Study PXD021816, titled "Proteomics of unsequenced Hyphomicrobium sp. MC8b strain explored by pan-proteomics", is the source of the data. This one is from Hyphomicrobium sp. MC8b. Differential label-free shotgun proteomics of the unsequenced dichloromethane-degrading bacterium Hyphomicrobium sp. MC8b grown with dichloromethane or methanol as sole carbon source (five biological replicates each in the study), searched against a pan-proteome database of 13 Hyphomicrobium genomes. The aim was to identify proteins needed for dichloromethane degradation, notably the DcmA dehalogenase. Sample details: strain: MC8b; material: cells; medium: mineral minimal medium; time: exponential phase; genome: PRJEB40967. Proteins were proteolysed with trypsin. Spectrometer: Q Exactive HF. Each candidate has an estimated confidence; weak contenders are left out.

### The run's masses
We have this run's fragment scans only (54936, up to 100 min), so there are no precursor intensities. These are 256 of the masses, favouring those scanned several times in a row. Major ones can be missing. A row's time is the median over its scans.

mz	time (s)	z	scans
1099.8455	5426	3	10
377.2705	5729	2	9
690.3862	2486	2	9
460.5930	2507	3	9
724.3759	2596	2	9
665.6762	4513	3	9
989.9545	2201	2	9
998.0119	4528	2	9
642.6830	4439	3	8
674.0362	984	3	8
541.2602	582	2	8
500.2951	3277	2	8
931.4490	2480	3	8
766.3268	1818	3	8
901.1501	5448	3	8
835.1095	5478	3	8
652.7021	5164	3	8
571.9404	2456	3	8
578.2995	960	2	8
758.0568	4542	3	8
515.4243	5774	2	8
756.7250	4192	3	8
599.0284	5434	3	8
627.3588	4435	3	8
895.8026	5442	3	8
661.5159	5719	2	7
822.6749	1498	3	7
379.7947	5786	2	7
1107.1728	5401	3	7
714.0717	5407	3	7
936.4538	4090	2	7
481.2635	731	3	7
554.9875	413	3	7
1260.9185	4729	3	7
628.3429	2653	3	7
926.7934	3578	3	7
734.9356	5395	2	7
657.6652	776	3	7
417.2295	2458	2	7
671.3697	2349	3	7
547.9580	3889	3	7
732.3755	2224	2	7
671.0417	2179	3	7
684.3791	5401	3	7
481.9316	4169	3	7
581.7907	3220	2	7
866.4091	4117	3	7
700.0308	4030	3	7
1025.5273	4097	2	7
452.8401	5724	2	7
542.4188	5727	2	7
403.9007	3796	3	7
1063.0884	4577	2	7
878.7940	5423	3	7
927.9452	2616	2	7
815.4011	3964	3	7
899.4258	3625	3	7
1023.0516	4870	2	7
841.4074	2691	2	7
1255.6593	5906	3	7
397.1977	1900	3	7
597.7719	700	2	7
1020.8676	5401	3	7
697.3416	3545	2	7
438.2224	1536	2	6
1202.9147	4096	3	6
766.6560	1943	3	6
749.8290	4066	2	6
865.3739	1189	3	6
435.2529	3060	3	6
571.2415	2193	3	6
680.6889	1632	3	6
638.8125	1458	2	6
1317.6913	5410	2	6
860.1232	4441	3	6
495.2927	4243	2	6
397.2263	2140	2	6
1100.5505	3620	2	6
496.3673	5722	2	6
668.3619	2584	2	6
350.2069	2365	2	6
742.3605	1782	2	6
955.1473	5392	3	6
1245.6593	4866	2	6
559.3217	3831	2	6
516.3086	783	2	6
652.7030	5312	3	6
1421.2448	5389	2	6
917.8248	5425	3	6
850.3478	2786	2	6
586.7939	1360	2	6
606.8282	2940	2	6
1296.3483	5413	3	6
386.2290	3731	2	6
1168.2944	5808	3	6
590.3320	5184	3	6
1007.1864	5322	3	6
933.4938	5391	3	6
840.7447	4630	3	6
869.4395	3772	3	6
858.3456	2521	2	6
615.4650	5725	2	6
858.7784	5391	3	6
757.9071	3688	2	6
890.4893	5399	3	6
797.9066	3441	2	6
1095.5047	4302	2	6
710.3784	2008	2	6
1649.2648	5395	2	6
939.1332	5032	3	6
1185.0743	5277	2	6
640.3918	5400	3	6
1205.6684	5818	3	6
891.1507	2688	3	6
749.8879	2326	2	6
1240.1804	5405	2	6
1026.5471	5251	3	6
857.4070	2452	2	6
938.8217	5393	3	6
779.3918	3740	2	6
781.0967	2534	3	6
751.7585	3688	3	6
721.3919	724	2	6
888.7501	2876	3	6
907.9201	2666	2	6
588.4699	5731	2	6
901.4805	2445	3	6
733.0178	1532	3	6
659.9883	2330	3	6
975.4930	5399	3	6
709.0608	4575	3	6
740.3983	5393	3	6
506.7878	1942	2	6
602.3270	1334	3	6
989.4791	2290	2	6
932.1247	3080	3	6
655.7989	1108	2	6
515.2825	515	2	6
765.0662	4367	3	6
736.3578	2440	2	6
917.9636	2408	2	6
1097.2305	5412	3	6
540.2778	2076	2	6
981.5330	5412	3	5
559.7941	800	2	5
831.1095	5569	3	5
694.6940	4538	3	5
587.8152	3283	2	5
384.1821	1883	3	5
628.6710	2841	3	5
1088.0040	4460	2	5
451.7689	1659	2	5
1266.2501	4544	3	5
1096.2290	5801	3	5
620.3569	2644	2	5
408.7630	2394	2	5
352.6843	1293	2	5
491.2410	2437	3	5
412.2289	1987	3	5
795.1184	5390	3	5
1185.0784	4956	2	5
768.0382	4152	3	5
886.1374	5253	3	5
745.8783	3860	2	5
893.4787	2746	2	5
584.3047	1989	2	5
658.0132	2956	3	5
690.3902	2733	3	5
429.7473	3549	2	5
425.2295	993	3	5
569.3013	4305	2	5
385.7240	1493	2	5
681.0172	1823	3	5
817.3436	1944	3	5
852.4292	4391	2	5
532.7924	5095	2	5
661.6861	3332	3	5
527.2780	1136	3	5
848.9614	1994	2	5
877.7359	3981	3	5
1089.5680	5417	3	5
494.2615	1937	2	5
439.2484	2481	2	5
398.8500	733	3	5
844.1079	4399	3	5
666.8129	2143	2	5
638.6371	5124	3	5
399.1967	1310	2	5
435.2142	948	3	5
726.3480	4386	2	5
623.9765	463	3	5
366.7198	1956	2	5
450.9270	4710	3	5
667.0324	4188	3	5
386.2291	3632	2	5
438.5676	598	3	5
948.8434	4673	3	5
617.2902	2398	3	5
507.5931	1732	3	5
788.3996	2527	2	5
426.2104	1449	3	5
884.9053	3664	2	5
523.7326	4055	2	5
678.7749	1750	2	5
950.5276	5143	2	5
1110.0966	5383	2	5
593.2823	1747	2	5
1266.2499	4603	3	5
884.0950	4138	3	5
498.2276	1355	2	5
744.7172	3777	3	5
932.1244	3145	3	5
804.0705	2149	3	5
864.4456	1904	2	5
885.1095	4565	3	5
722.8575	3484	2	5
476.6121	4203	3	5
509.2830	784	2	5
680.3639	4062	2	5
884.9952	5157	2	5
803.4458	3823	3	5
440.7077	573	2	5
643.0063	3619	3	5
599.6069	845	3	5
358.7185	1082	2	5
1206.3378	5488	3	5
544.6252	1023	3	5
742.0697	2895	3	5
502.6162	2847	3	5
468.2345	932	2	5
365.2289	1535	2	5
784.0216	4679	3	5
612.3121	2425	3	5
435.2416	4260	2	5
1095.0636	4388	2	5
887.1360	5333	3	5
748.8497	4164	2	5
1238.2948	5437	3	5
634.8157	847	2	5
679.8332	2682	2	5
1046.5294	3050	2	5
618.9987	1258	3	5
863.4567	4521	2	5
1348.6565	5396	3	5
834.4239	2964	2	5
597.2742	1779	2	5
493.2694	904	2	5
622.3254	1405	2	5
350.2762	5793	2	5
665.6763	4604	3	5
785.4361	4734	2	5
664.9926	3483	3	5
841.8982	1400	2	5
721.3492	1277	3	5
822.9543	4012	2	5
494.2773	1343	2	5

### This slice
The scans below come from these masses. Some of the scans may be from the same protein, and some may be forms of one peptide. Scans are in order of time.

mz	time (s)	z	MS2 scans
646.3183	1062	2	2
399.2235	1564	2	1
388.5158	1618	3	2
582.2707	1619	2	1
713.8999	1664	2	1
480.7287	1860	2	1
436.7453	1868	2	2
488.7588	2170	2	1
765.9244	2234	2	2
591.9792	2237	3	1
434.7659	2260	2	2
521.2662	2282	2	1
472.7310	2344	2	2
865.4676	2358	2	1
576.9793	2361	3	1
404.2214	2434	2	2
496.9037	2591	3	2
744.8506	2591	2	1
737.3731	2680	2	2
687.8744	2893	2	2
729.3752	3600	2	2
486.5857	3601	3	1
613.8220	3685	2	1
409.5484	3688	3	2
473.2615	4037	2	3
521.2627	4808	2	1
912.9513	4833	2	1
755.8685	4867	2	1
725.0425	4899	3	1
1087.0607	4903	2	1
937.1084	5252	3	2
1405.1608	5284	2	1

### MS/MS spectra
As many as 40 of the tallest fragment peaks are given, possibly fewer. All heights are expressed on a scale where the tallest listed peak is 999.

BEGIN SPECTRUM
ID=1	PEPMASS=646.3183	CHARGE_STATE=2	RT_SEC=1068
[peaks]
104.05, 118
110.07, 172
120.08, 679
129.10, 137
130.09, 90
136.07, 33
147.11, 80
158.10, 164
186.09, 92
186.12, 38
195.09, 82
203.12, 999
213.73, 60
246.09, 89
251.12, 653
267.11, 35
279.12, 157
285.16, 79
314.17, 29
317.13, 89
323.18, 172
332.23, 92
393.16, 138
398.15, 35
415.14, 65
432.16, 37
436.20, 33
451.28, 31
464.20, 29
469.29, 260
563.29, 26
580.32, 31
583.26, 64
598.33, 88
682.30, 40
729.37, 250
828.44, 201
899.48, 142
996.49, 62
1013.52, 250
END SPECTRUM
Top hit: FMNAVMEHGKK
Probability correct: 0.99
Runners-up: nothing close
Source protein: Small ribosomal subunit protein uS7 (rpsG, A0A1I7ND79, Hyphomicrobium facile)
Annotation:
104.05: imm. M
110.07: imm. H
120.08: imm. F
129.10: y1-H2O
130.09: y1-NH3
147.11: y1
186.09: internal-NA
186.12: internal-GK
195.09: internal-HG
246.09: internal-MN
251.12: a2
267.11: internal-EH
279.12: b2
285.16: internal-NAV
317.13: internal-MNA
323.18: internal-HGK
332.23: y3
393.16: b3
398.15: internal-MEH
436.20: a4
451.28: y4-H2O
464.20: b4
469.29: y4
580.32: y5-H2O
598.33: y5
729.37: y6
828.44: y7
899.48: y8
996.49: y9-NH3
1013.52: y9

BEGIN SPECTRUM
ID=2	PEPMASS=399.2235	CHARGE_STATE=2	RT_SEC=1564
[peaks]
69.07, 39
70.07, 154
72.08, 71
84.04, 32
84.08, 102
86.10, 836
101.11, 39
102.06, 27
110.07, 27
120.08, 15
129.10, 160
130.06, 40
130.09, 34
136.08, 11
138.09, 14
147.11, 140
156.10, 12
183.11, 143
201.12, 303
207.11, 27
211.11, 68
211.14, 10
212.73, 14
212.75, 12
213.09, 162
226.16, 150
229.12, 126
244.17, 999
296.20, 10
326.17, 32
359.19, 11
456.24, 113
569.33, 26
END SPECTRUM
Top hit: EVIPDPK
Probability correct: 0.99
Runners-up: nothing close
Source protein: Small ribosomal subunit protein uS7 (rpsG, A0A1I7ND79, Hyphomicrobium facile)
Annotation:
70.07: imm. P
72.08: imm. V
84.04: imm. E-H2O
84.08: imm. K-NH3
86.10: imm. L/I
101.11: imm. K
102.06: a1
129.10: y1-H2O
130.09: y1-NH3
147.11: y1
201.12: a2
211.11: b2-H2O
211.14: internal-IP
213.09: internal-PD
226.16: y2-H2O
229.12: b2
244.17: y2
326.17: internal-IPD
359.19: y3
456.24: y4
569.33: y5

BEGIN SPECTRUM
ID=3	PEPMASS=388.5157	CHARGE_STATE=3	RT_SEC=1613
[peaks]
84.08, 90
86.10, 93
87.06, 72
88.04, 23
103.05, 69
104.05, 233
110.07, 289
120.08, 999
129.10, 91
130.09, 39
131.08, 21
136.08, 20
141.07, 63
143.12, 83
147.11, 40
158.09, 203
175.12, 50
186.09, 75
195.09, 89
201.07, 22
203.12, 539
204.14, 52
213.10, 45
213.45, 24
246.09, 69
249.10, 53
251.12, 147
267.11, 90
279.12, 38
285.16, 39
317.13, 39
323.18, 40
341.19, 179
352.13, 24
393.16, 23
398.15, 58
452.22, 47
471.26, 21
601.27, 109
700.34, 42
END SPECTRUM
Compared with scan 1, the neutral mass is about 128.10 Da lighter. Recurring here: scan 1's b2, b3 and y1. Moved by the same mass: scan 1's y3 to 204.14 (y2 here), y4 to 341.19 (y3 here), y6 to 601.27 (y5 here), y7 to 700.34 (y6 here).
Top hit: FMNAVMEHGK
Probability correct: 0.99
Runners-up: nothing close
Source protein: Small ribosomal subunit protein uS7 (rpsG, A0A1I7ND79, Hyphomicrobium facile)
Annotation:
84.08: imm. K-NH3
87.06: imm. N
104.05: imm. M
110.07: imm. H
120.08: imm. F
129.10: y1-H2O
130.09: y1-NH3
147.11: y1
186.09: internal-NA
195.09: internal-HG
204.14: y2
246.09: internal-MN
249.10: internal-EH-H2O
251.12: a2
267.11: internal-EH
279.12: b2
285.16: internal-NAV
317.13: internal-MNA
323.18: y3-H2O
341.19: y3
393.16: b3
398.15: internal-MEH
452.22: y4-H2O
601.27: y5
700.34: y6

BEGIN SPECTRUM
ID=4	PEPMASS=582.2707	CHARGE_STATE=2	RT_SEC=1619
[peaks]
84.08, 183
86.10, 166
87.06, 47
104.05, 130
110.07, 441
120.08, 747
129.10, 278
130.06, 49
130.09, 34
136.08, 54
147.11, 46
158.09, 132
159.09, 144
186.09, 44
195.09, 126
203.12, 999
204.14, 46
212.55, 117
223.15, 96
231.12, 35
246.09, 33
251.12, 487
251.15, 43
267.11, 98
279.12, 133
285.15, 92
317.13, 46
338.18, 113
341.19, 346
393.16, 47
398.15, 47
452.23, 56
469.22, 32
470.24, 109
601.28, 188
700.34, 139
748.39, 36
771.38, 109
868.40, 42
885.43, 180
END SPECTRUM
The same neutral mass as scan 3, at another charge and at about the same time. Shared peaks include that scan's b2, b3, y1, y2, y3, y5 and y6.
Top hit: FMNAVMEHGK
Probability correct: 0.99
Runners-up: nothing close
Source protein: Small ribosomal subunit protein uS7 (rpsG, A0A1I7ND79, Hyphomicrobium facile)
Annotation:
84.08: imm. K-NH3
87.06: imm. N
104.05: imm. M
110.07: imm. H
120.08: imm. F
129.10: y1-H2O
130.09: y1-NH3
147.11: y1
186.09: internal-NA
195.09: internal-HG
204.14: y2
231.12: internal-VM
246.09: internal-MN
251.12: a2
267.11: internal-EH
279.12: b2
285.15: internal-NAV
317.13: internal-MNA
341.19: y3
393.16: b3
398.15: internal-MEH
452.23: y4-H2O
470.24: y4
601.28: y5
700.34: y6
771.38: y7
868.40: y8-NH3
885.43: y8

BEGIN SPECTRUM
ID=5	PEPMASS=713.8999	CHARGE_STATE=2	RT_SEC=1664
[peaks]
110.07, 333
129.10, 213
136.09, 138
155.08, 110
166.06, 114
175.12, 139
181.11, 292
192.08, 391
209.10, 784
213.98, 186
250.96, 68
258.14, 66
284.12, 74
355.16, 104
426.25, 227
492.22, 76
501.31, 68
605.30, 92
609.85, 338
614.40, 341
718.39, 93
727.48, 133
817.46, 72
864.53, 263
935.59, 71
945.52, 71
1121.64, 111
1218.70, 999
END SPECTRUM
Top hit: AHPGEAHLLVGAVR
Probability correct: 0.99
Runners-up: nothing close
Source protein: Sulfite reductase [NADPH] flavoprotein alpha-component (SAMN04488557_3865, A0A1I7NW55, Hyphomicrobium facile)
Annotation:
110.07: imm. H
155.08: internal-PG
175.12: y1
181.11: a2
209.10: b2
284.12: internal-PGE
355.16: internal-PGEA
492.22: b5
605.30: internal-PGEAHL
609.85: y12²⁺
614.40: y6
727.48: y7
864.53: y8
935.59: y9
1121.64: y11
1218.70: y12

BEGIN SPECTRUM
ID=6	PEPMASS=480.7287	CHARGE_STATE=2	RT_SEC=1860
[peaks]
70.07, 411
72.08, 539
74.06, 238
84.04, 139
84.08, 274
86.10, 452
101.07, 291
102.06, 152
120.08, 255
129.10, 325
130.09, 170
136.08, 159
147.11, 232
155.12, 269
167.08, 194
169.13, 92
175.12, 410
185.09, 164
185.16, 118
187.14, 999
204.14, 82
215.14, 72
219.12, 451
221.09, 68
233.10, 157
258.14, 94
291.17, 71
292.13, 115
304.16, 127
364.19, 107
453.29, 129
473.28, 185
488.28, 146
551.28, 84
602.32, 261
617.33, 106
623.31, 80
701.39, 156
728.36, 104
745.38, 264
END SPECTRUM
Top hit: M(+15.99)VYGAFEK
Probability correct: 0.90
Runners-up: nothing close
Source protein: a variant or close relative of Small ribosomal subunit protein uS7 (rpsG, A0A1I7ND79, Hyphomicrobium facile)
Annotation:
72.08: imm. V
84.04: imm. E-H2O
84.08: imm. K-NH3
102.06: imm. E
120.08: imm. F
129.10: y1-H2O
130.09: y1-NH3
136.08: imm. Y
147.11: y1
219.12: a2
258.14: y2-H2O
292.13: internal-YGA
551.28: y5

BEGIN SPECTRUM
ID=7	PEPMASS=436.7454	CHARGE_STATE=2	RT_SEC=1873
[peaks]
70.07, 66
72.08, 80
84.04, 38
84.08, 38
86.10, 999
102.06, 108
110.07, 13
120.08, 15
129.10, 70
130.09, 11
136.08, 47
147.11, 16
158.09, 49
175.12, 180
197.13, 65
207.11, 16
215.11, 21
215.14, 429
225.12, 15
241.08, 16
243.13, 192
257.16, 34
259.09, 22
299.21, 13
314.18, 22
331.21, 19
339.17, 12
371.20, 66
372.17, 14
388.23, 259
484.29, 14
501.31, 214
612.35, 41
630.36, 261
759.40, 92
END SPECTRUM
Top hit: LEELGGVR
Probability correct: 0.99
Runners-up: nothing close
Source protein: Sulfite reductase [NADPH] flavoprotein alpha-component (SAMN04488557_3865, A0A1I7NW55, Hyphomicrobium facile)
Annotation:
72.08: imm. V
84.04: imm. E-H2O
86.10: imm. L/I
102.06: imm. E
158.09: y1-NH3
175.12: y1
215.14: a2
225.12: b2-H2O
241.08: internal-EE-H2O
243.13: b2
257.16: y2-NH3
259.09: internal-EE
314.18: y3-NH3
331.21: y3
371.20: y4-NH3
372.17: b3
388.23: y4
484.29: y5-NH3
501.31: y5
612.35: y6-H2O
630.36: y6
759.40: y7

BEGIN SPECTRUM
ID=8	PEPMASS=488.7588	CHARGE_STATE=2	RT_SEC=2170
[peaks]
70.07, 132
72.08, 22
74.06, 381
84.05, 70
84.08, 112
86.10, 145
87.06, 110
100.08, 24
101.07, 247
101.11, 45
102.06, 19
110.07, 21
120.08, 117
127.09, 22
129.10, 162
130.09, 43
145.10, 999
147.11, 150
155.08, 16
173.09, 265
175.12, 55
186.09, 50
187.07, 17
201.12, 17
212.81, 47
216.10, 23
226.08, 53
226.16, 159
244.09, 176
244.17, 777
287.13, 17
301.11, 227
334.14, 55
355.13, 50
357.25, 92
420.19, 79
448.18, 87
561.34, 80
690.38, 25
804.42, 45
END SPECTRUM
Top hit: TANEGFLPK
Probability correct: 0.99
Runners-up: nothing close
Annotation:
70.07: imm. P
74.06: a1
84.05: imm. E-H2O
84.08: imm. K-NH3
86.10: imm. L/I
87.06: imm. N
101.11: imm. K
102.06: imm. E
120.08: imm. F
129.10: y1-H2O
130.09: y1-NH3
145.10: a2
147.11: y1
155.08: b2-H2O
173.09: b2
186.09: internal-AN
187.07: internal-EG
216.10: internal-NE-CO
226.08: internal-NE-H2O
226.16: y2-H2O
244.09: internal-NE
244.17: y2
287.13: b3
301.11: internal-NEG
334.14: internal-EGF
357.25: y3
448.18: internal-NEGF
561.34: y5
690.38: y6
804.42: y7

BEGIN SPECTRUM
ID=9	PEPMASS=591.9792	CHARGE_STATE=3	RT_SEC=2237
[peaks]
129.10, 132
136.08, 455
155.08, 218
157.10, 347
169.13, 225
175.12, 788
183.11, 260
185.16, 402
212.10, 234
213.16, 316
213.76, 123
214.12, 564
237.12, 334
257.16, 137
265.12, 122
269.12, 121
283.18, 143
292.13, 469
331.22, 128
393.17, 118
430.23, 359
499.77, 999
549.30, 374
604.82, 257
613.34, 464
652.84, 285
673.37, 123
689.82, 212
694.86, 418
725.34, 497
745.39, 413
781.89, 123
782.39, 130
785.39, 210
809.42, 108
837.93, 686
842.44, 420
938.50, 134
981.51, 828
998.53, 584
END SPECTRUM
Top hit: VGGATYQVPVEVRNER
Probability correct: 0.99
Runners-up: nothing close
Source protein: Small ribosomal subunit protein uS7 (rpsG, A0A1I7ND79, Hyphomicrobium facile)
Annotation:
129.10: a2
136.08: imm. Y
157.10: b2
175.12: y1
214.12: b3
237.12: internal-TY-CO
265.12: internal-TY
292.13: internal-YQ
393.17: internal-TYQ
499.77: y8²⁺
549.30: y9²⁺
604.82: y10-NH3²⁺
613.34: y10²⁺
673.37: y5
694.86: y11²⁺
745.39: y12²⁺
785.39: y6-NH3
809.42: y14²⁺
837.93: y15²⁺
981.51: y8-NH3
998.53: y8

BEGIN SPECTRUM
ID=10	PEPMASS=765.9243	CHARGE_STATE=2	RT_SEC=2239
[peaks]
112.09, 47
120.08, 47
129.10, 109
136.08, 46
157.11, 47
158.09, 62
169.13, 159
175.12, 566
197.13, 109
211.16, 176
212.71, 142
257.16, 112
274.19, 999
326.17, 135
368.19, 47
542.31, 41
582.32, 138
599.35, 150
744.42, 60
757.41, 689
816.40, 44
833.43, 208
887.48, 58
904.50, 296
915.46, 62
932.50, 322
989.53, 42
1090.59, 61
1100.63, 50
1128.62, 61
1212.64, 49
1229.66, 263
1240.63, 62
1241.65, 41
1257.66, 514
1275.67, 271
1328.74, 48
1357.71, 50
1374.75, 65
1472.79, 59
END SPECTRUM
Top hit: RVGGATYQVPVEVR
Probability correct: 0.99
Runners-up: nothing close
Source protein: Small ribosomal subunit protein uS7 (rpsG, A0A1I7ND79, Hyphomicrobium facile)
Annotation:
112.09: imm. R-NH3
136.08: imm. Y
157.11: y1-H2O
158.09: y1-NH3
169.13: internal-VP-CO
175.12: y1
197.13: internal-VP
257.16: y2-NH3
274.19: y2
326.17: internal-PVE
542.31: b6
582.32: y5-NH3
599.35: y5
757.41: precursor-NH3²⁺
816.40: b8-NH3
833.43: b8
904.50: a9
915.46: b9-NH3
932.50: b9
989.53: y8
1090.59: y9
1128.62: b11
1229.66: a12
1240.63: b12-NH3
1257.66: b12
1275.67: y12
1357.71: y13-NH3
1374.75: y13

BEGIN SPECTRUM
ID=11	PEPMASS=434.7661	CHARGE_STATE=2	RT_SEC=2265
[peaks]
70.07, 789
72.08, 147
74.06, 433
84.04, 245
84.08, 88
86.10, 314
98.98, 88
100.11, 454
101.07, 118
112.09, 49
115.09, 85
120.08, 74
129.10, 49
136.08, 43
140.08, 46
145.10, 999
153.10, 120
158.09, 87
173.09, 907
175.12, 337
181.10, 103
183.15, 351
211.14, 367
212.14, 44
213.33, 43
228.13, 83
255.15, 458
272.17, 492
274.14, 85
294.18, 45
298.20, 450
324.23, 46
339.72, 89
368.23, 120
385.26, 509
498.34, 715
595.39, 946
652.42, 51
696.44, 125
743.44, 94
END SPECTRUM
Top hit: TATPLLPR
Probability correct: 0.99
Runners-up: nothing close
Source protein: Sulfite reductase [NADPH] flavoprotein alpha-component (SAMN04488557_3865, A0A1I7NW55, Hyphomicrobium facile)
Annotation:
70.07: imm. P
74.06: a1
86.10: imm. L/I
112.09: imm. R-NH3
145.10: a2
158.09: y1-NH3
173.09: b2
175.12: y1
183.15: internal-PL-CO
211.14: internal-PL
255.15: y2-NH3
272.17: y2
274.14: b3
298.20: y5²⁺
324.23: internal-PLL
339.72: y6-H2O²⁺
368.23: y3-NH3
385.26: y3
498.34: y4
595.39: y5
696.44: y6

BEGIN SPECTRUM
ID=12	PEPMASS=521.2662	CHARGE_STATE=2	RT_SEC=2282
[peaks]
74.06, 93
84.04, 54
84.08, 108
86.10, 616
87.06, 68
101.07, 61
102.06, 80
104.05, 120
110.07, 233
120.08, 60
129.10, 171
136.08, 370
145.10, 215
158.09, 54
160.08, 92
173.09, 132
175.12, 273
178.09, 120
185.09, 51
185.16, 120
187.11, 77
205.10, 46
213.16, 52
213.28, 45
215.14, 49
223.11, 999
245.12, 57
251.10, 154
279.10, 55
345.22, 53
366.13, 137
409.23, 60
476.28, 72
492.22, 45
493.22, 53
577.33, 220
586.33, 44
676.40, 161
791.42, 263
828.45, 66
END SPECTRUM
Top hit: SYDVTTLSR
Probability correct: 0.99
Runners-up: nothing close
Source protein: Sulfite reductase [NADPH] flavoprotein alpha-component (SAMN04488557_3865, A0A1I7NW55, Hyphomicrobium facile)
Annotation:
74.06: imm. T
86.10: imm. L/I
136.08: imm. Y
158.09: y1-NH3
175.12: y1
215.14: internal-TL
223.11: a2
245.12: y2-NH3
251.10: b2
279.10: internal-YD
366.13: b3
476.28: y4
577.33: y5
676.40: y6
791.42: y7

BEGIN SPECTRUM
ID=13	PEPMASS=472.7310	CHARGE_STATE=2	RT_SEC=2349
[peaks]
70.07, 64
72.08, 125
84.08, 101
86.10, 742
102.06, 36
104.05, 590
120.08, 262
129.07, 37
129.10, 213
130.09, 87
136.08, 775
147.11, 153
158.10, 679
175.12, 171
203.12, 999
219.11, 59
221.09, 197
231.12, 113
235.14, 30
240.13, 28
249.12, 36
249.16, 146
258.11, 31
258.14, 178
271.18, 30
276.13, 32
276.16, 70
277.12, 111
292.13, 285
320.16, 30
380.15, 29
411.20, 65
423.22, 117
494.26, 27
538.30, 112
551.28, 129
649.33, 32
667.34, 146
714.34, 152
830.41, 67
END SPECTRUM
Top hit: MVYGAFEK
Probability correct: 0.99
Runners-up: nothing close
Source protein: a variant or close relative of Small ribosomal subunit protein uS7 (rpsG, A0A1I7ND79, Hyphomicrobium facile)
Annotation:
72.08: imm. V
84.08: imm. K-NH3
102.06: imm. E
104.05: imm. M
120.08: imm. F
129.07: internal-GA
129.10: y1-H2O
130.09: y1-NH3
136.08: imm. Y
147.11: y1
203.12: a2
219.11: internal-AF
221.09: internal-YG
231.12: b2
249.12: internal-FE-CO
258.14: y2-H2O
276.16: y2
277.12: internal-FE
292.13: internal-YGA
320.16: internal-VYG
423.22: y3
494.26: y4
551.28: y5
714.34: y6

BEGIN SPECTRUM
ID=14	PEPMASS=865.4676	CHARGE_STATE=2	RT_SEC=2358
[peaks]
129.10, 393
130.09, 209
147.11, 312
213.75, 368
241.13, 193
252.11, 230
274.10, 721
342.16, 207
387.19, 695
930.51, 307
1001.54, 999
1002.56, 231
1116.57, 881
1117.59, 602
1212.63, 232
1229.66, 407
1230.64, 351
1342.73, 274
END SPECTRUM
Top hit: LSGELLDAANNRGTAVK with an M+1 precursor
Probability correct: 0.90
Runners-up: nothing close
Source protein: Small ribosomal subunit protein uS7 (rpsG, A0A1I7ND79, Hyphomicrobium facile)
Annotation:
129.10: y1-H2O
130.09: y1-NH3
147.11: y1
274.10: internal-SGE
387.19: b4
930.51: y9
1001.54: y10
1116.57: y11
1212.63: y12-NH3
1229.66: y12
1342.73: y13

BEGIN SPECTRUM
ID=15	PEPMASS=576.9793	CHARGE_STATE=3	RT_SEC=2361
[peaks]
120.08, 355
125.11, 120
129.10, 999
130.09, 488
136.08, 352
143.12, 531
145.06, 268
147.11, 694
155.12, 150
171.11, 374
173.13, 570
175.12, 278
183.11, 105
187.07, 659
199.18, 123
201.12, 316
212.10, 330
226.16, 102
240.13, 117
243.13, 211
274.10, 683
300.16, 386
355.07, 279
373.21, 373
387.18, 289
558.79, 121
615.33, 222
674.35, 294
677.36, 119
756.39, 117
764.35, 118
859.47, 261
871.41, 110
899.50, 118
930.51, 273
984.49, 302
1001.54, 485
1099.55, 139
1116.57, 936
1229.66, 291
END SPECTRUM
Top hit: LSGELLDAANNRGTAVK
Probability correct: 0.99
Runners-up: nothing close
Source protein: Small ribosomal subunit protein uS7 (rpsG, A0A1I7ND79, Hyphomicrobium facile)
Annotation:
129.10: y1-H2O
130.09: y1-NH3
143.12: internal-AV-CO
145.06: internal-SG
147.11: y1
171.11: internal-AV
173.13: a2
183.11: b2-H2O
187.07: internal-GE
201.12: b2
240.13: b3-H2O
243.13: internal-EL
274.10: internal-SGE
300.16: internal-GEL
387.18: b4
558.79: y11²⁺
615.33: y12²⁺
756.39: y15-NH3²⁺
859.47: y8
930.51: y9
984.49: b10
1001.54: y10
1099.55: y11-NH3
1116.57: y11
1229.66: y12

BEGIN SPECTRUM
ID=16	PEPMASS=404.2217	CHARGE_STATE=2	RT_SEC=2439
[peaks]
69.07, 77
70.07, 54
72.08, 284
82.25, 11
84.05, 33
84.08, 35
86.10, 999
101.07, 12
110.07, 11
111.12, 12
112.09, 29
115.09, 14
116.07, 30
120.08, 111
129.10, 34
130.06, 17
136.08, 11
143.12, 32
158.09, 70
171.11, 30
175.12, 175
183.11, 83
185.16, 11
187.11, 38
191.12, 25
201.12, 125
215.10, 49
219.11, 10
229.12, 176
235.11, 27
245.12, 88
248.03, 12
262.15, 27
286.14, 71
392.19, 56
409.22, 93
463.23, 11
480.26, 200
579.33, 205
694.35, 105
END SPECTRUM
Top hit: IDVAFSR
Probability correct: 0.99
Runners-up: nothing close
Source protein: Sulfite reductase [NADPH] flavoprotein alpha-component (SAMN04488557_3865, A0A1I7NW55, Hyphomicrobium facile)
Annotation:
72.08: imm. V
86.10: imm. L/I
112.09: imm. R-NH3
120.08: imm. F
143.12: internal-VA-CO
158.09: y1-NH3
171.11: internal-VA
175.12: y1
187.11: internal-DV-CO
191.12: internal-AF-CO
201.12: a2
215.10: internal-DV
219.11: internal-AF
229.12: b2
235.11: internal-FS
245.12: y2-NH3
262.15: y2
286.14: internal-DVA
392.19: y3-NH3
409.22: y3
463.23: y4-NH3
480.26: y4
579.33: y5
694.35: y6

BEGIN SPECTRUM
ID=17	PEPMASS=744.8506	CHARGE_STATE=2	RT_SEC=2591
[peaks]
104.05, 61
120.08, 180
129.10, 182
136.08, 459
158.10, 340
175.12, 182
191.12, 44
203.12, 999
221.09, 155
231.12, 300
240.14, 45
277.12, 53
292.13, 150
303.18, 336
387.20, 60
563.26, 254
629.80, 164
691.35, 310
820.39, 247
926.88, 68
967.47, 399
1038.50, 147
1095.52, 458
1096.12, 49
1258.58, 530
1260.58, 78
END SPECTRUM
Top hit: unassigned

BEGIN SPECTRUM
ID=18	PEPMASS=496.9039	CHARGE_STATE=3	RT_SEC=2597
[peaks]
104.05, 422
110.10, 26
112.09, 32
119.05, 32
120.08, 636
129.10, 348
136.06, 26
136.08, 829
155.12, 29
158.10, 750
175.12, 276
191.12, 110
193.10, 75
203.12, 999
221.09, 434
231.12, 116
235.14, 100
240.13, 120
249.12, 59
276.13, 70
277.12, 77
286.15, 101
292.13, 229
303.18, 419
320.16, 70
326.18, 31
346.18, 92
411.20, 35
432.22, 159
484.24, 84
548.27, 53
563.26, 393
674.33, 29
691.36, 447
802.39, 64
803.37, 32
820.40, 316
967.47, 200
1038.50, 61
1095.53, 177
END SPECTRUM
Top hit: unidentified

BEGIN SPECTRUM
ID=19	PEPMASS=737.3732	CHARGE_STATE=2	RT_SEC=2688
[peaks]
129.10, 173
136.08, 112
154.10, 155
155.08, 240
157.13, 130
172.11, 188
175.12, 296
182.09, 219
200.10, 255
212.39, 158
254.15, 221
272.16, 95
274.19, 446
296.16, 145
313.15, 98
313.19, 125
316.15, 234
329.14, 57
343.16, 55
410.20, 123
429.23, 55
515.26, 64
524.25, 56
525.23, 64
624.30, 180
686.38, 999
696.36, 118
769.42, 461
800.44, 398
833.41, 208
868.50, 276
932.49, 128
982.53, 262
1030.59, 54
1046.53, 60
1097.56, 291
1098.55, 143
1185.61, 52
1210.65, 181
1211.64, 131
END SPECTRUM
Top hit: QALDNVM(+15.99)PSVEVR
Probability correct: 0.99
Runners-up: nothing close
Source protein: Small ribosomal subunit protein uS7 (rpsG, A0A1I7ND79, Hyphomicrobium facile)
Annotation:
172.11: a2
175.12: y1
182.09: b2-H2O
200.10: b2
274.19: y2
296.16: b3-NH3
313.19: b3
316.15: internal-SVE
329.14: internal-DNV
343.16: internal-LDN
410.20: b4-H2O
515.26: y9-NH3²⁺
524.25: b5-H2O
525.23: b5-NH3
624.30: b6-NH3
686.38: y6
769.42: y7-CH4SO
833.41: y7
868.50: y8-CH4SO
932.49: y8
982.53: y9-CH4SO
1046.53: y9
1097.56: y10-CH4SO
1210.65: y11-CH4SO

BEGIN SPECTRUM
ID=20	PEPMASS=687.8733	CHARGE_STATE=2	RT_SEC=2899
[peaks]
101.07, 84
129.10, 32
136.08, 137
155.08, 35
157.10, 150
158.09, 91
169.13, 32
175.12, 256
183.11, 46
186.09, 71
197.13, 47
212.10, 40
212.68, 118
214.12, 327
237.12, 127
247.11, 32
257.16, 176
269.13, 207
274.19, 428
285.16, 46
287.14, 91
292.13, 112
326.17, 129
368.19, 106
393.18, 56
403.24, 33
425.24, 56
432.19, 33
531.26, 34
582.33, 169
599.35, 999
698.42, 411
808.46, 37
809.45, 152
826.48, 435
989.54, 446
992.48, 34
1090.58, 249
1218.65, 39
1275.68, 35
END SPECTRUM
Against scan 10, the neutral mass is about 156.10 Da lighter. Shared peaks include scan 10's y1, y2, y5, y8, y9 and y12. Shifted by that mass: scan 10's y13 to 1218.65 (y11 here).
Top hit: VGGATYQVPVEVR
Probability correct: 0.99
Runners-up: nothing close
Source protein: Small ribosomal subunit protein uS7 (rpsG, A0A1I7ND79, Hyphomicrobium facile)
Annotation:
101.07: imm. Q
129.10: a2
136.08: imm. Y
157.10: b2
158.09: y1-NH3
169.13: internal-VP-CO
175.12: y1
186.09: internal-GGA
197.13: internal-VP
214.12: b3
257.16: y2-NH3
274.19: y2
285.16: b4
287.14: internal-GGAT
292.13: internal-YQ
326.17: internal-PVE
368.19: b5-H2O
393.18: internal-TYQ
403.24: y3
425.24: internal-VPVE
531.26: b6-H2O
582.33: y5-NH3
599.35: y5
698.42: y6
808.46: y7-H2O
809.45: y7-NH3
826.48: y7
989.54: y8
1090.58: y9
1218.65: y11
1275.68: y12

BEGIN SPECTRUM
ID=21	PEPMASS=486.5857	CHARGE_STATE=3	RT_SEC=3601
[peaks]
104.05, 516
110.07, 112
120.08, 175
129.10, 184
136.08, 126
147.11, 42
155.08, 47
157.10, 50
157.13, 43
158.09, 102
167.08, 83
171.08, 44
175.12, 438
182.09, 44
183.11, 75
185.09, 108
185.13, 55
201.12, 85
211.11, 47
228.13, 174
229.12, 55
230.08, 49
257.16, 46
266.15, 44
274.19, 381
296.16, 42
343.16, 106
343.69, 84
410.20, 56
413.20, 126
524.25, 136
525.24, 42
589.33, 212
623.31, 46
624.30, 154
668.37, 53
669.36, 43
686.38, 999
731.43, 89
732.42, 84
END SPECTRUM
Compared with scan 19, the neutral mass is about 16.00 Da lighter. The peaks in common include scan 19's y1, y2 and y6.
Top hit: QALDNVMPSVEVR
Probability correct: 0.90
Runners-up: nothing close
Source protein: Small ribosomal subunit protein uS7 (rpsG, A0A1I7ND79, Hyphomicrobium facile)
Annotation:
104.05: imm. M
157.10: internal-PS-CO
157.13: internal-AL-CO
158.09: y1-NH3
167.08: internal-PS-H2O
175.12: y1
182.09: b2-H2O
185.09: internal-PS
185.13: internal-AL
201.12: internal-LD-CO
229.12: internal-LD
230.08: internal-DN
257.16: y2-NH3
274.19: y2
296.16: b3-NH3
343.16: internal-LDN
343.69: y6²⁺
410.20: b4-H2O
413.20: internal-PSVE
524.25: b5-H2O
589.33: y5
623.31: b6-H2O
624.30: b6-NH3
668.37: y6-H2O
669.36: y6-NH3
686.38: y6

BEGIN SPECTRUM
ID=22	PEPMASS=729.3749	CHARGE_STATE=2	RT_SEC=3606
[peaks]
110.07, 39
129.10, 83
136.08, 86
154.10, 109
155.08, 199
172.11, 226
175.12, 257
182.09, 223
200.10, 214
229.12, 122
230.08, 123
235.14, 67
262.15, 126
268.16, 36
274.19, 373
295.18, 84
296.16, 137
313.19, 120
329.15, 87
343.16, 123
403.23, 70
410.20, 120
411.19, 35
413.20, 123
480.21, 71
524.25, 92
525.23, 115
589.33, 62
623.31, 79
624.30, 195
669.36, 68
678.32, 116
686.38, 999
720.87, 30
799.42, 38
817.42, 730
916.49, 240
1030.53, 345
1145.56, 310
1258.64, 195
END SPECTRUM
The same neutral mass as scan 21, at another charge and at about the same time. Recurring here: scan 21's y1, y2, y5 and y6.
Top hit: QALDNVMPSVEVR
Probability correct: 0.99
Runners-up: nothing close
Source protein: Small ribosomal subunit protein uS7 (rpsG, A0A1I7ND79, Hyphomicrobium facile)
Annotation:
172.11: a2
175.12: y1
182.09: b2-H2O
200.10: b2
229.12: internal-LD
230.08: internal-DN
274.19: y2
295.18: b3-H2O
296.16: b3-NH3
313.19: b3
329.15: internal-DNV
343.16: internal-LDN
403.23: y3
410.20: b4-H2O
411.19: b4-NH3
413.20: internal-PSVE
524.25: b5-H2O
525.23: b5-NH3
589.33: y5
623.31: b6-H2O
624.30: b6-NH3
669.36: y6-NH3
686.38: y6
720.87: precursor-NH3²⁺
799.42: y7-H2O
817.42: y7
916.49: y8
1030.53: y9
1145.56: y10
1258.64: y11

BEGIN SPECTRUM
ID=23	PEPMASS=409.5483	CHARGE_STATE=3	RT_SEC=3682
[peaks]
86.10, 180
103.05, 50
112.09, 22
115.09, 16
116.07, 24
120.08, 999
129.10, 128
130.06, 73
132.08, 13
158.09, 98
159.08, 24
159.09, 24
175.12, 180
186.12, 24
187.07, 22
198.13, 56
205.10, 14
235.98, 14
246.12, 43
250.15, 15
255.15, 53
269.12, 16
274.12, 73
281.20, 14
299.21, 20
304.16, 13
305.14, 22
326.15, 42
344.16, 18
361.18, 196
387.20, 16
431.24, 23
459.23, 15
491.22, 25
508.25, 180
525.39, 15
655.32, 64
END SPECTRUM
Top hit: GKSWLFFGER
Probability correct: 0.99
Runners-up: nothing close
Source protein: Sulfite reductase [NADPH] flavoprotein alpha-component (SAMN04488557_3865, A0A1I7NW55, Hyphomicrobium facile)
Annotation:
86.10: imm. L/I
112.09: imm. R-NH3
120.08: imm. F
158.09: y1-NH3
159.08: internal-GE-CO
159.09: imm. W
175.12: y1
186.12: b2
187.07: internal-GE
205.10: internal-FG
246.12: internal-SW-CO
255.15: b3-H2O
274.12: internal-SW
304.16: y2
344.16: y3-NH3
361.18: y3
387.20: internal-SWL
431.24: a4
459.23: b4
491.22: y4-NH3
508.25: y4
655.32: y5

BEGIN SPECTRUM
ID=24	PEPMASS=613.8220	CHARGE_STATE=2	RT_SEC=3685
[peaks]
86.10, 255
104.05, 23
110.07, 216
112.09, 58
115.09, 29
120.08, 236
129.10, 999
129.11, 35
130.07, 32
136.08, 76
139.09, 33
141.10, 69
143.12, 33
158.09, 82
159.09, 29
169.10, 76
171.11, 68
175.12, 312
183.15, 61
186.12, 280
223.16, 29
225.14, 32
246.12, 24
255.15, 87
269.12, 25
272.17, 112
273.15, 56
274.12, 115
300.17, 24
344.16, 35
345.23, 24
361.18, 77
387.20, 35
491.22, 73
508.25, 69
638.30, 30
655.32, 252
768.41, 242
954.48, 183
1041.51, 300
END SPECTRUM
The same neutral mass as scan 23, in a different charge state and at about the same time. Shared peaks include that scan's b2, y1, y3, y4 and y5.
Top hit: GKSWLFFGER
Probability correct: 0.99
Runners-up: nothing close
Source protein: Sulfite reductase [NADPH] flavoprotein alpha-component (SAMN04488557_3865, A0A1I7NW55, Hyphomicrobium facile)
Annotation:
86.10: imm. L/I
112.09: imm. R-NH3
120.08: imm. F
129.11: imm. R
158.09: y1-NH3
159.09: imm. W
169.10: b2-NH3
175.12: y1
186.12: b2
246.12: internal-SW-CO
255.15: b3-H2O
272.17: internal-WL-CO
273.15: b3
274.12: internal-SW
300.17: internal-WL
344.16: y3-NH3
361.18: y3
387.20: internal-SWL
491.22: y4-NH3
508.25: y4
638.30: y5-NH3
655.32: y5
768.41: y6
954.48: y7
1041.51: y8

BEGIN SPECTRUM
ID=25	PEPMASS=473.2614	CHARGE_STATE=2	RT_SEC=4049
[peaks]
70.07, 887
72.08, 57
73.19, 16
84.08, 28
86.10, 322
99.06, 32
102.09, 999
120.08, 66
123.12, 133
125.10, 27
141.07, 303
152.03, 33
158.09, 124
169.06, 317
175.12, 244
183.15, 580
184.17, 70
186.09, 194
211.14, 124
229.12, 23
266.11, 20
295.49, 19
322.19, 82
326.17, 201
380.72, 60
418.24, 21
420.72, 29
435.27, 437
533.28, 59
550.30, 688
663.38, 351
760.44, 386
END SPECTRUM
Top hit: ANPIDLFR
Probability correct: 0.50
Runners-up: ANPLDLFR (0.50)
Source protein: Small ribosomal subunit protein uS7 (rpsG, A0A1I7ND79, Hyphomicrobium facile)
Annotation, taking the likeliest candidate:
70.07: imm. P
86.10: imm. L/I
120.08: imm. F
158.09: a2
169.06: b2-NH3
175.12: y1
183.15: internal-PI-CO
186.09: b2
211.14: internal-PI
229.12: internal-ID
266.11: b3-NH3
322.19: y2
326.17: internal-PID
380.72: y6²⁺
418.24: y3-NH3
435.27: y3
533.28: y4-NH3
550.30: y4
663.38: y5
760.44: y6

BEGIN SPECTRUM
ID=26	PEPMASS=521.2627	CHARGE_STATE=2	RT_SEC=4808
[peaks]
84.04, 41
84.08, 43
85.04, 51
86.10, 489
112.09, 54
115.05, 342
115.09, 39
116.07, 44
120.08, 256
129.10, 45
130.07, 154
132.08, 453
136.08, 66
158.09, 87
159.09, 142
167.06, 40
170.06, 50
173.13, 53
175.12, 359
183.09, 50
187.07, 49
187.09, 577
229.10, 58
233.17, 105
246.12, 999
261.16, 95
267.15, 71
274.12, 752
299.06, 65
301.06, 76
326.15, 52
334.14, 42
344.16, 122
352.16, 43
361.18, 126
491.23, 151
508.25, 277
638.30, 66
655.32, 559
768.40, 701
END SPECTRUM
Compared with scan 23, the neutral mass is about 185.11 Da lighter. Shared peaks include scan 23's y1, y3, y4 and y5. Shifted by that mass: that scan's b4 to 274.12 (b2 here).
Top hit: SWLFFGER
Probability correct: 0.99
Runners-up: nothing close
Source protein: Sulfite reductase [NADPH] flavoprotein alpha-component (SAMN04488557_3865, A0A1I7NW55, Hyphomicrobium facile)
Annotation:
84.04: imm. E-H2O
86.10: imm. L/I
112.09: imm. R-NH3
120.08: imm. F
158.09: y1-NH3
159.09: imm. W
175.12: y1
187.07: internal-GE
233.17: internal-LF-CO
246.12: a2
261.16: internal-LF
274.12: b2
334.14: internal-FGE
344.16: y3-NH3
352.16: internal-FFG
361.18: y3
491.23: y4-NH3
508.25: y4
638.30: y5-NH3
655.32: y5
768.40: y6

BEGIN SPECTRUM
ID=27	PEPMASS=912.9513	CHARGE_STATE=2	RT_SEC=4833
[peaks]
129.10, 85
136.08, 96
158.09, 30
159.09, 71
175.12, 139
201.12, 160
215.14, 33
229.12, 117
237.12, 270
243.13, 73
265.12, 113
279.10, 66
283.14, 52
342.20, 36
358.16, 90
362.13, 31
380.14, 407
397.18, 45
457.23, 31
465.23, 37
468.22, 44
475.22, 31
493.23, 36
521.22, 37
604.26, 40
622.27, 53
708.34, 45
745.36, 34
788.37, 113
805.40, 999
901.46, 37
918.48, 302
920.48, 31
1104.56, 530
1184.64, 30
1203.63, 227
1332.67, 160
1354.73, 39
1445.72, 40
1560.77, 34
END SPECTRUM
Top hit: TYDIEVWLPGQNAYR
Probability correct: 0.99
Runners-up: nothing close
Annotation:
136.08: imm. Y
158.09: y1-NH3
159.09: imm. W
175.12: y1
201.12: internal-DI-CO
215.14: internal-IE-CO
229.12: internal-DI
237.12: a2
243.13: internal-IE
265.12: b2
279.10: internal-YD
283.14: internal-PGQ
342.20: internal-IEV
358.16: internal-DIE
362.13: b3-H2O
380.14: b3
397.18: internal-PGQN
457.23: internal-DIEV
465.23: a4
468.22: internal-PGQNA
475.22: b4-H2O
493.23: b4
604.26: b5-H2O
622.27: b5
708.34: y6
788.37: y7-NH3
805.40: y7
901.46: y8-NH3
918.48: y8
1104.56: y9
1203.63: y10
1332.67: y11
1560.77: y13

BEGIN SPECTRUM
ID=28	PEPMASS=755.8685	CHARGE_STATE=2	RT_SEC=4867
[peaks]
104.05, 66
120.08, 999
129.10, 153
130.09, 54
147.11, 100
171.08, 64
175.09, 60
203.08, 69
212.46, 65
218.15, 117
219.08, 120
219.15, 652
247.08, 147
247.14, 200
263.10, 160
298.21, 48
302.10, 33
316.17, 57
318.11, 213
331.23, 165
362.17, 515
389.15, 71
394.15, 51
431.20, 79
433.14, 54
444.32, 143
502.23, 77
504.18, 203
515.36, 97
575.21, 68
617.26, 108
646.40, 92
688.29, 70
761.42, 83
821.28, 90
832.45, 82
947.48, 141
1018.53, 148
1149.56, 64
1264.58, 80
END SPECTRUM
Top hit: VFDMADADMALLAK
Probability correct: 0.99
Runners-up: nothing close
Source protein: Sulfite reductase [NADPH] flavoprotein alpha-component (SAMN04488557_3865, A0A1I7NW55, Hyphomicrobium facile)
Annotation:
104.05: imm. M
120.08: imm. F
129.10: y1-H2O
130.09: y1-NH3
147.11: y1
175.09: internal-MA-CO
203.08: internal-MA
218.15: y2
219.08: internal-DM-CO
219.15: a2
247.08: internal-DM
247.14: b2
263.10: internal-FD
298.21: internal-ALL
302.10: internal-DAD
316.17: internal-MAL
318.11: internal-DMA
331.23: y3
362.17: b3
389.15: internal-MADA
394.15: internal-FDM
431.20: internal-DMAL
433.14: internal-DMAD
444.32: y4
515.36: y5
646.40: y6
761.42: y7
832.45: y8
947.48: y9
1018.53: y10
1149.56: y11
1264.58: y12

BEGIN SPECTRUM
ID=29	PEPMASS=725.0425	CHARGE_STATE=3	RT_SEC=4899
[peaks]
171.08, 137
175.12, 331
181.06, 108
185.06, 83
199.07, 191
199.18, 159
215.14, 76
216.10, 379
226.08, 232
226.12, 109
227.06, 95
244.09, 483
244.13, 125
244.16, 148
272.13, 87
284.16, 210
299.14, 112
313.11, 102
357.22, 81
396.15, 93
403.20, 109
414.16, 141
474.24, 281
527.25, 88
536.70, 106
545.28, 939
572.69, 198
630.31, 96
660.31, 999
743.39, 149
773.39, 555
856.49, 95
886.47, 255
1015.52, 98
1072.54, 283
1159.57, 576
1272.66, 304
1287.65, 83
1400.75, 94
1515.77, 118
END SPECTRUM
Top hit: NESTLIDKLSGELLDAANNR
Probability correct: 0.99
Runners-up: nothing close
Source protein: Small ribosomal subunit protein uS7 (rpsG, A0A1I7ND79, Hyphomicrobium facile)
Annotation:
175.12: y1
215.14: internal-TL
216.10: a2
226.08: b2-H2O
227.06: b2-NH3
244.09: b2
244.13: internal-DK
272.13: y2-NH3
313.11: b3-H2O
403.20: y3
414.16: b4-H2O
474.24: y4
527.25: b5-H2O
545.28: y5
660.31: y6
773.39: y7
886.47: y8
1015.52: y9
1072.54: y10
1159.57: y11
1272.66: y12
1287.65: b12
1400.75: b13
1515.77: y14

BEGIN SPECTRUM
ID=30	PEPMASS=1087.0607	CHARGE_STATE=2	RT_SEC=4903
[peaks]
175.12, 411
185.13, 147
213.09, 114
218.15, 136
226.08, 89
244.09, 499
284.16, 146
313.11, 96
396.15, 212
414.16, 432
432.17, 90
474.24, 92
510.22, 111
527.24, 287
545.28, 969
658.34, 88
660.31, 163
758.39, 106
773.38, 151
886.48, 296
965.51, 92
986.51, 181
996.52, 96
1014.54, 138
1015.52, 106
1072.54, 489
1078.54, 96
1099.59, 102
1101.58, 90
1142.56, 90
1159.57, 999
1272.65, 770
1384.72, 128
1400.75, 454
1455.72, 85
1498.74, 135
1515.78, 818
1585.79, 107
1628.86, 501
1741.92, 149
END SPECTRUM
The same neutral mass as scan 29, at another charge and at about the same time. The peaks in common include that scan's y6, y7, y8, y9, y10, y11, y12 and y14.
Top hit: NESTLIDKLSGELLDAANNR
Probability correct: 0.99
Runners-up: nothing close
Source protein: Small ribosomal subunit protein uS7 (rpsG, A0A1I7ND79, Hyphomicrobium facile)
Annotation:
175.12: y1
226.08: b2-H2O
244.09: b2
313.11: b3-H2O
414.16: b4-H2O
432.17: b4
474.24: y4
527.24: b5-H2O
545.28: y5
658.34: b6
660.31: y6
758.39: y14²⁺
773.38: y7
886.48: y8
965.51: y18²⁺
1014.54: b9
1015.52: y9
1072.54: y10
1078.54: precursor-NH3²⁺
1101.58: b10
1159.57: y11
1272.65: y12
1498.74: y14-NH3
1515.78: y14

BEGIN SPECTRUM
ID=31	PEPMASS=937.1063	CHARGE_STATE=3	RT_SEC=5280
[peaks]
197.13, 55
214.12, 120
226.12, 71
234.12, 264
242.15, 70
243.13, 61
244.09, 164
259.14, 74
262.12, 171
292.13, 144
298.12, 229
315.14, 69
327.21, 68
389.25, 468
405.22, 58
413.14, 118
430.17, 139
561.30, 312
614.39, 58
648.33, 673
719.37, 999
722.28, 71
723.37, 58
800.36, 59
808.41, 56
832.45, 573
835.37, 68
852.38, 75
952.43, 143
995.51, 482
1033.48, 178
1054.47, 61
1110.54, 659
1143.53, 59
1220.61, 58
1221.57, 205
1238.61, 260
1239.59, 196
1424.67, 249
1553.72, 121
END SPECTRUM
Top hit: NFTNDFLYQLEWQDYLASGDLSR(+14.02)
Probability correct: 0.60
Runners-up: NFTNDFLYQLEWQDYLASGD(+14.02)LSR (0.25)
Source protein: Sulfite reductase [NADPH] flavoprotein alpha-component (SAMN04488557_3865, A0A1I7NW55, Hyphomicrobium facile)
Annotation, taking the likeliest candidate:
234.12: a2
242.15: internal-QL
243.13: internal-LE
244.09: internal-QD
259.14: y2-NH3
262.12: b2
292.13: internal-YQ
315.14: internal-WQ
389.25: y3
405.22: internal-LYQ
430.17: internal-WQD
561.30: y5
648.33: y6
719.37: y7
722.28: b6-NH3
832.45: y8
835.37: b7-NH3
852.38: b7
995.51: y9
1110.54: y10
1143.53: b9
1221.57: y11-NH3
1238.61: y11
1424.67: y12
1553.72: y13

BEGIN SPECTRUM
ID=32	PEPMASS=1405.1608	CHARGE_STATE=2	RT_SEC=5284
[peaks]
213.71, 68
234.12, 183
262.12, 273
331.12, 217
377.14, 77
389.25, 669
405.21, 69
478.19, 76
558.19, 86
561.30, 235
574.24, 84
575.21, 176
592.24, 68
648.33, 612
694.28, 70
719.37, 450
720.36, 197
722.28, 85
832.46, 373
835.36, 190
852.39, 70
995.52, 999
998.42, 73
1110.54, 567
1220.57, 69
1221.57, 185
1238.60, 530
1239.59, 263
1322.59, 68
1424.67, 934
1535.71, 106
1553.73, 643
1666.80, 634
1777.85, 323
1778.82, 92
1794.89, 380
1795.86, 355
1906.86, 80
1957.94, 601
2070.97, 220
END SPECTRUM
Top hit: NFTNDFLYQLEWQDYLASGDLSR(+14.02)
Probability correct: 0.60
Runners-up: NFTNDFLYQLEWQDYLASGD(+14.02)LSR (0.25)
Source protein: Sulfite reductase [NADPH] flavoprotein alpha-component (SAMN04488557_3865, A0A1I7NW55, Hyphomicrobium facile)
Annotation, taking the likeliest candidate:
234.12: a2
262.12: b2
331.12: internal-TND
389.25: y3
405.21: internal-LYQ
478.19: internal-FTND
561.30: y5
575.21: b5-NH3
592.24: b5
648.33: y6
719.37: y7
722.28: b6-NH3
832.46: y8
835.36: b7-NH3
852.39: b7
995.52: y9
998.42: b8-NH3
1110.54: y10
1220.57: y11-H2O
1221.57: y11-NH3
1238.60: y11
1424.67: y12
1535.71: y13-H2O
1553.73: y13
1666.80: y14
1777.85: y15-NH3
1794.89: y15
1957.94: y16

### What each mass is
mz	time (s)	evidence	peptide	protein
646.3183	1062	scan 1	FMNAVMEHGKK	rpsG
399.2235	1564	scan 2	EVIPDPK	rpsG
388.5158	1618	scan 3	FMNAVMEHGK	rpsG
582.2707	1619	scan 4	FMNAVMEHGK	rpsG
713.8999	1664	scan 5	AHPGEAHLLVGAVR	Sulfite reductase [NADPH] flavoprotein alpha-component (A0A1I7NW55)
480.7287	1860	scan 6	M(+15.99)VYGAFEK	a variant or close relative of rpsG
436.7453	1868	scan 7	LEELGGVR	Sulfite reductase [NADPH] flavoprotein alpha-component (A0A1I7NW55)
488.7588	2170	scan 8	TANEGFLPK	-
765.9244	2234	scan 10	RVGGATYQVPVEVR	rpsG
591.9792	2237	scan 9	VGGATYQVPVEVRNER	rpsG
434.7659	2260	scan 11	TATPLLPR	Sulfite reductase [NADPH] flavoprotein alpha-component (A0A1I7NW55)
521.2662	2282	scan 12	SYDVTTLSR	Sulfite reductase [NADPH] flavoprotein alpha-component (A0A1I7NW55)
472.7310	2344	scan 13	MVYGAFEK	a variant or close relative of rpsG
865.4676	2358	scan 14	LSGELLDAANNRGTAVK with an M+1 precursor	rpsG
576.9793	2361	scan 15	LSGELLDAANNRGTAVK	rpsG
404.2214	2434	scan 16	IDVAFSR	Sulfite reductase [NADPH] flavoprotein alpha-component (A0A1I7NW55)
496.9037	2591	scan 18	not assigned	-
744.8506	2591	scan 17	not assigned	-
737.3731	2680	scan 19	QALDNVM(+15.99)PSVEVR	rpsG
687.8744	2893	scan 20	VGGATYQVPVEVR	rpsG
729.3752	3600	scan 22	QALDNVMPSVEVR	rpsG
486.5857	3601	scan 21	QALDNVMPSVEVR	rpsG
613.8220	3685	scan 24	GKSWLFFGER	Sulfite reductase [NADPH] flavoprotein alpha-component (A0A1I7NW55)
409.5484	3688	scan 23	GKSWLFFGER	Sulfite reductase [NADPH] flavoprotein alpha-component (A0A1I7NW55)
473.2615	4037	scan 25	ANPIDLFR (I or L uncertain)	rpsG
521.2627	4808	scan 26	SWLFFGER	Sulfite reductase [NADPH] flavoprotein alpha-component (A0A1I7NW55)
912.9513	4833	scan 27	TYDIEVWLPGQNAYR	-
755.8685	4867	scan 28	VFDMADADMALLAK	Sulfite reductase [NADPH] flavoprotein alpha-component (A0A1I7NW55)
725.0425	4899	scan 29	NESTLIDKLSGELLDAANNR	rpsG
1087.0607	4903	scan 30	NESTLIDKLSGELLDAANNR	rpsG
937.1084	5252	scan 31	NFTNDFLYQLEWQDYLASGDLSR(+14.02) (site uncertain)	Sulfite reductase [NADPH] flavoprotein alpha-component (A0A1I7NW55)
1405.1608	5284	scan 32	NFTNDFLYQLEWQDYLASGDLSR(+14.02) (site uncertain)	Sulfite reductase [NADPH] flavoprotein alpha-component (A0A1I7NW55)

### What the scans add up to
- Scans 1, 2, 3, 4, 6, 9, 10, 13, 14, 15, 19, 20, 21, 22, 25, 29 and 30: 11 peptides of Small ribosomal subunit protein uS7 (rpsG, A0A1I7ND79, Hyphomicrobium facile) or of its close relatives.
- Scans 5, 7, 11, 12, 16, 23, 24, 26, 28, 31 and 32: 9 peptides of Sulfite reductase [NADPH] flavoprotein alpha-component (SAMN04488557_3865, A0A1I7NW55, Hyphomicrobium facile). These scans cover residues 2-9, 95-108, 172-179, 314-322, 391-404 and 476-515 of its 594 residues.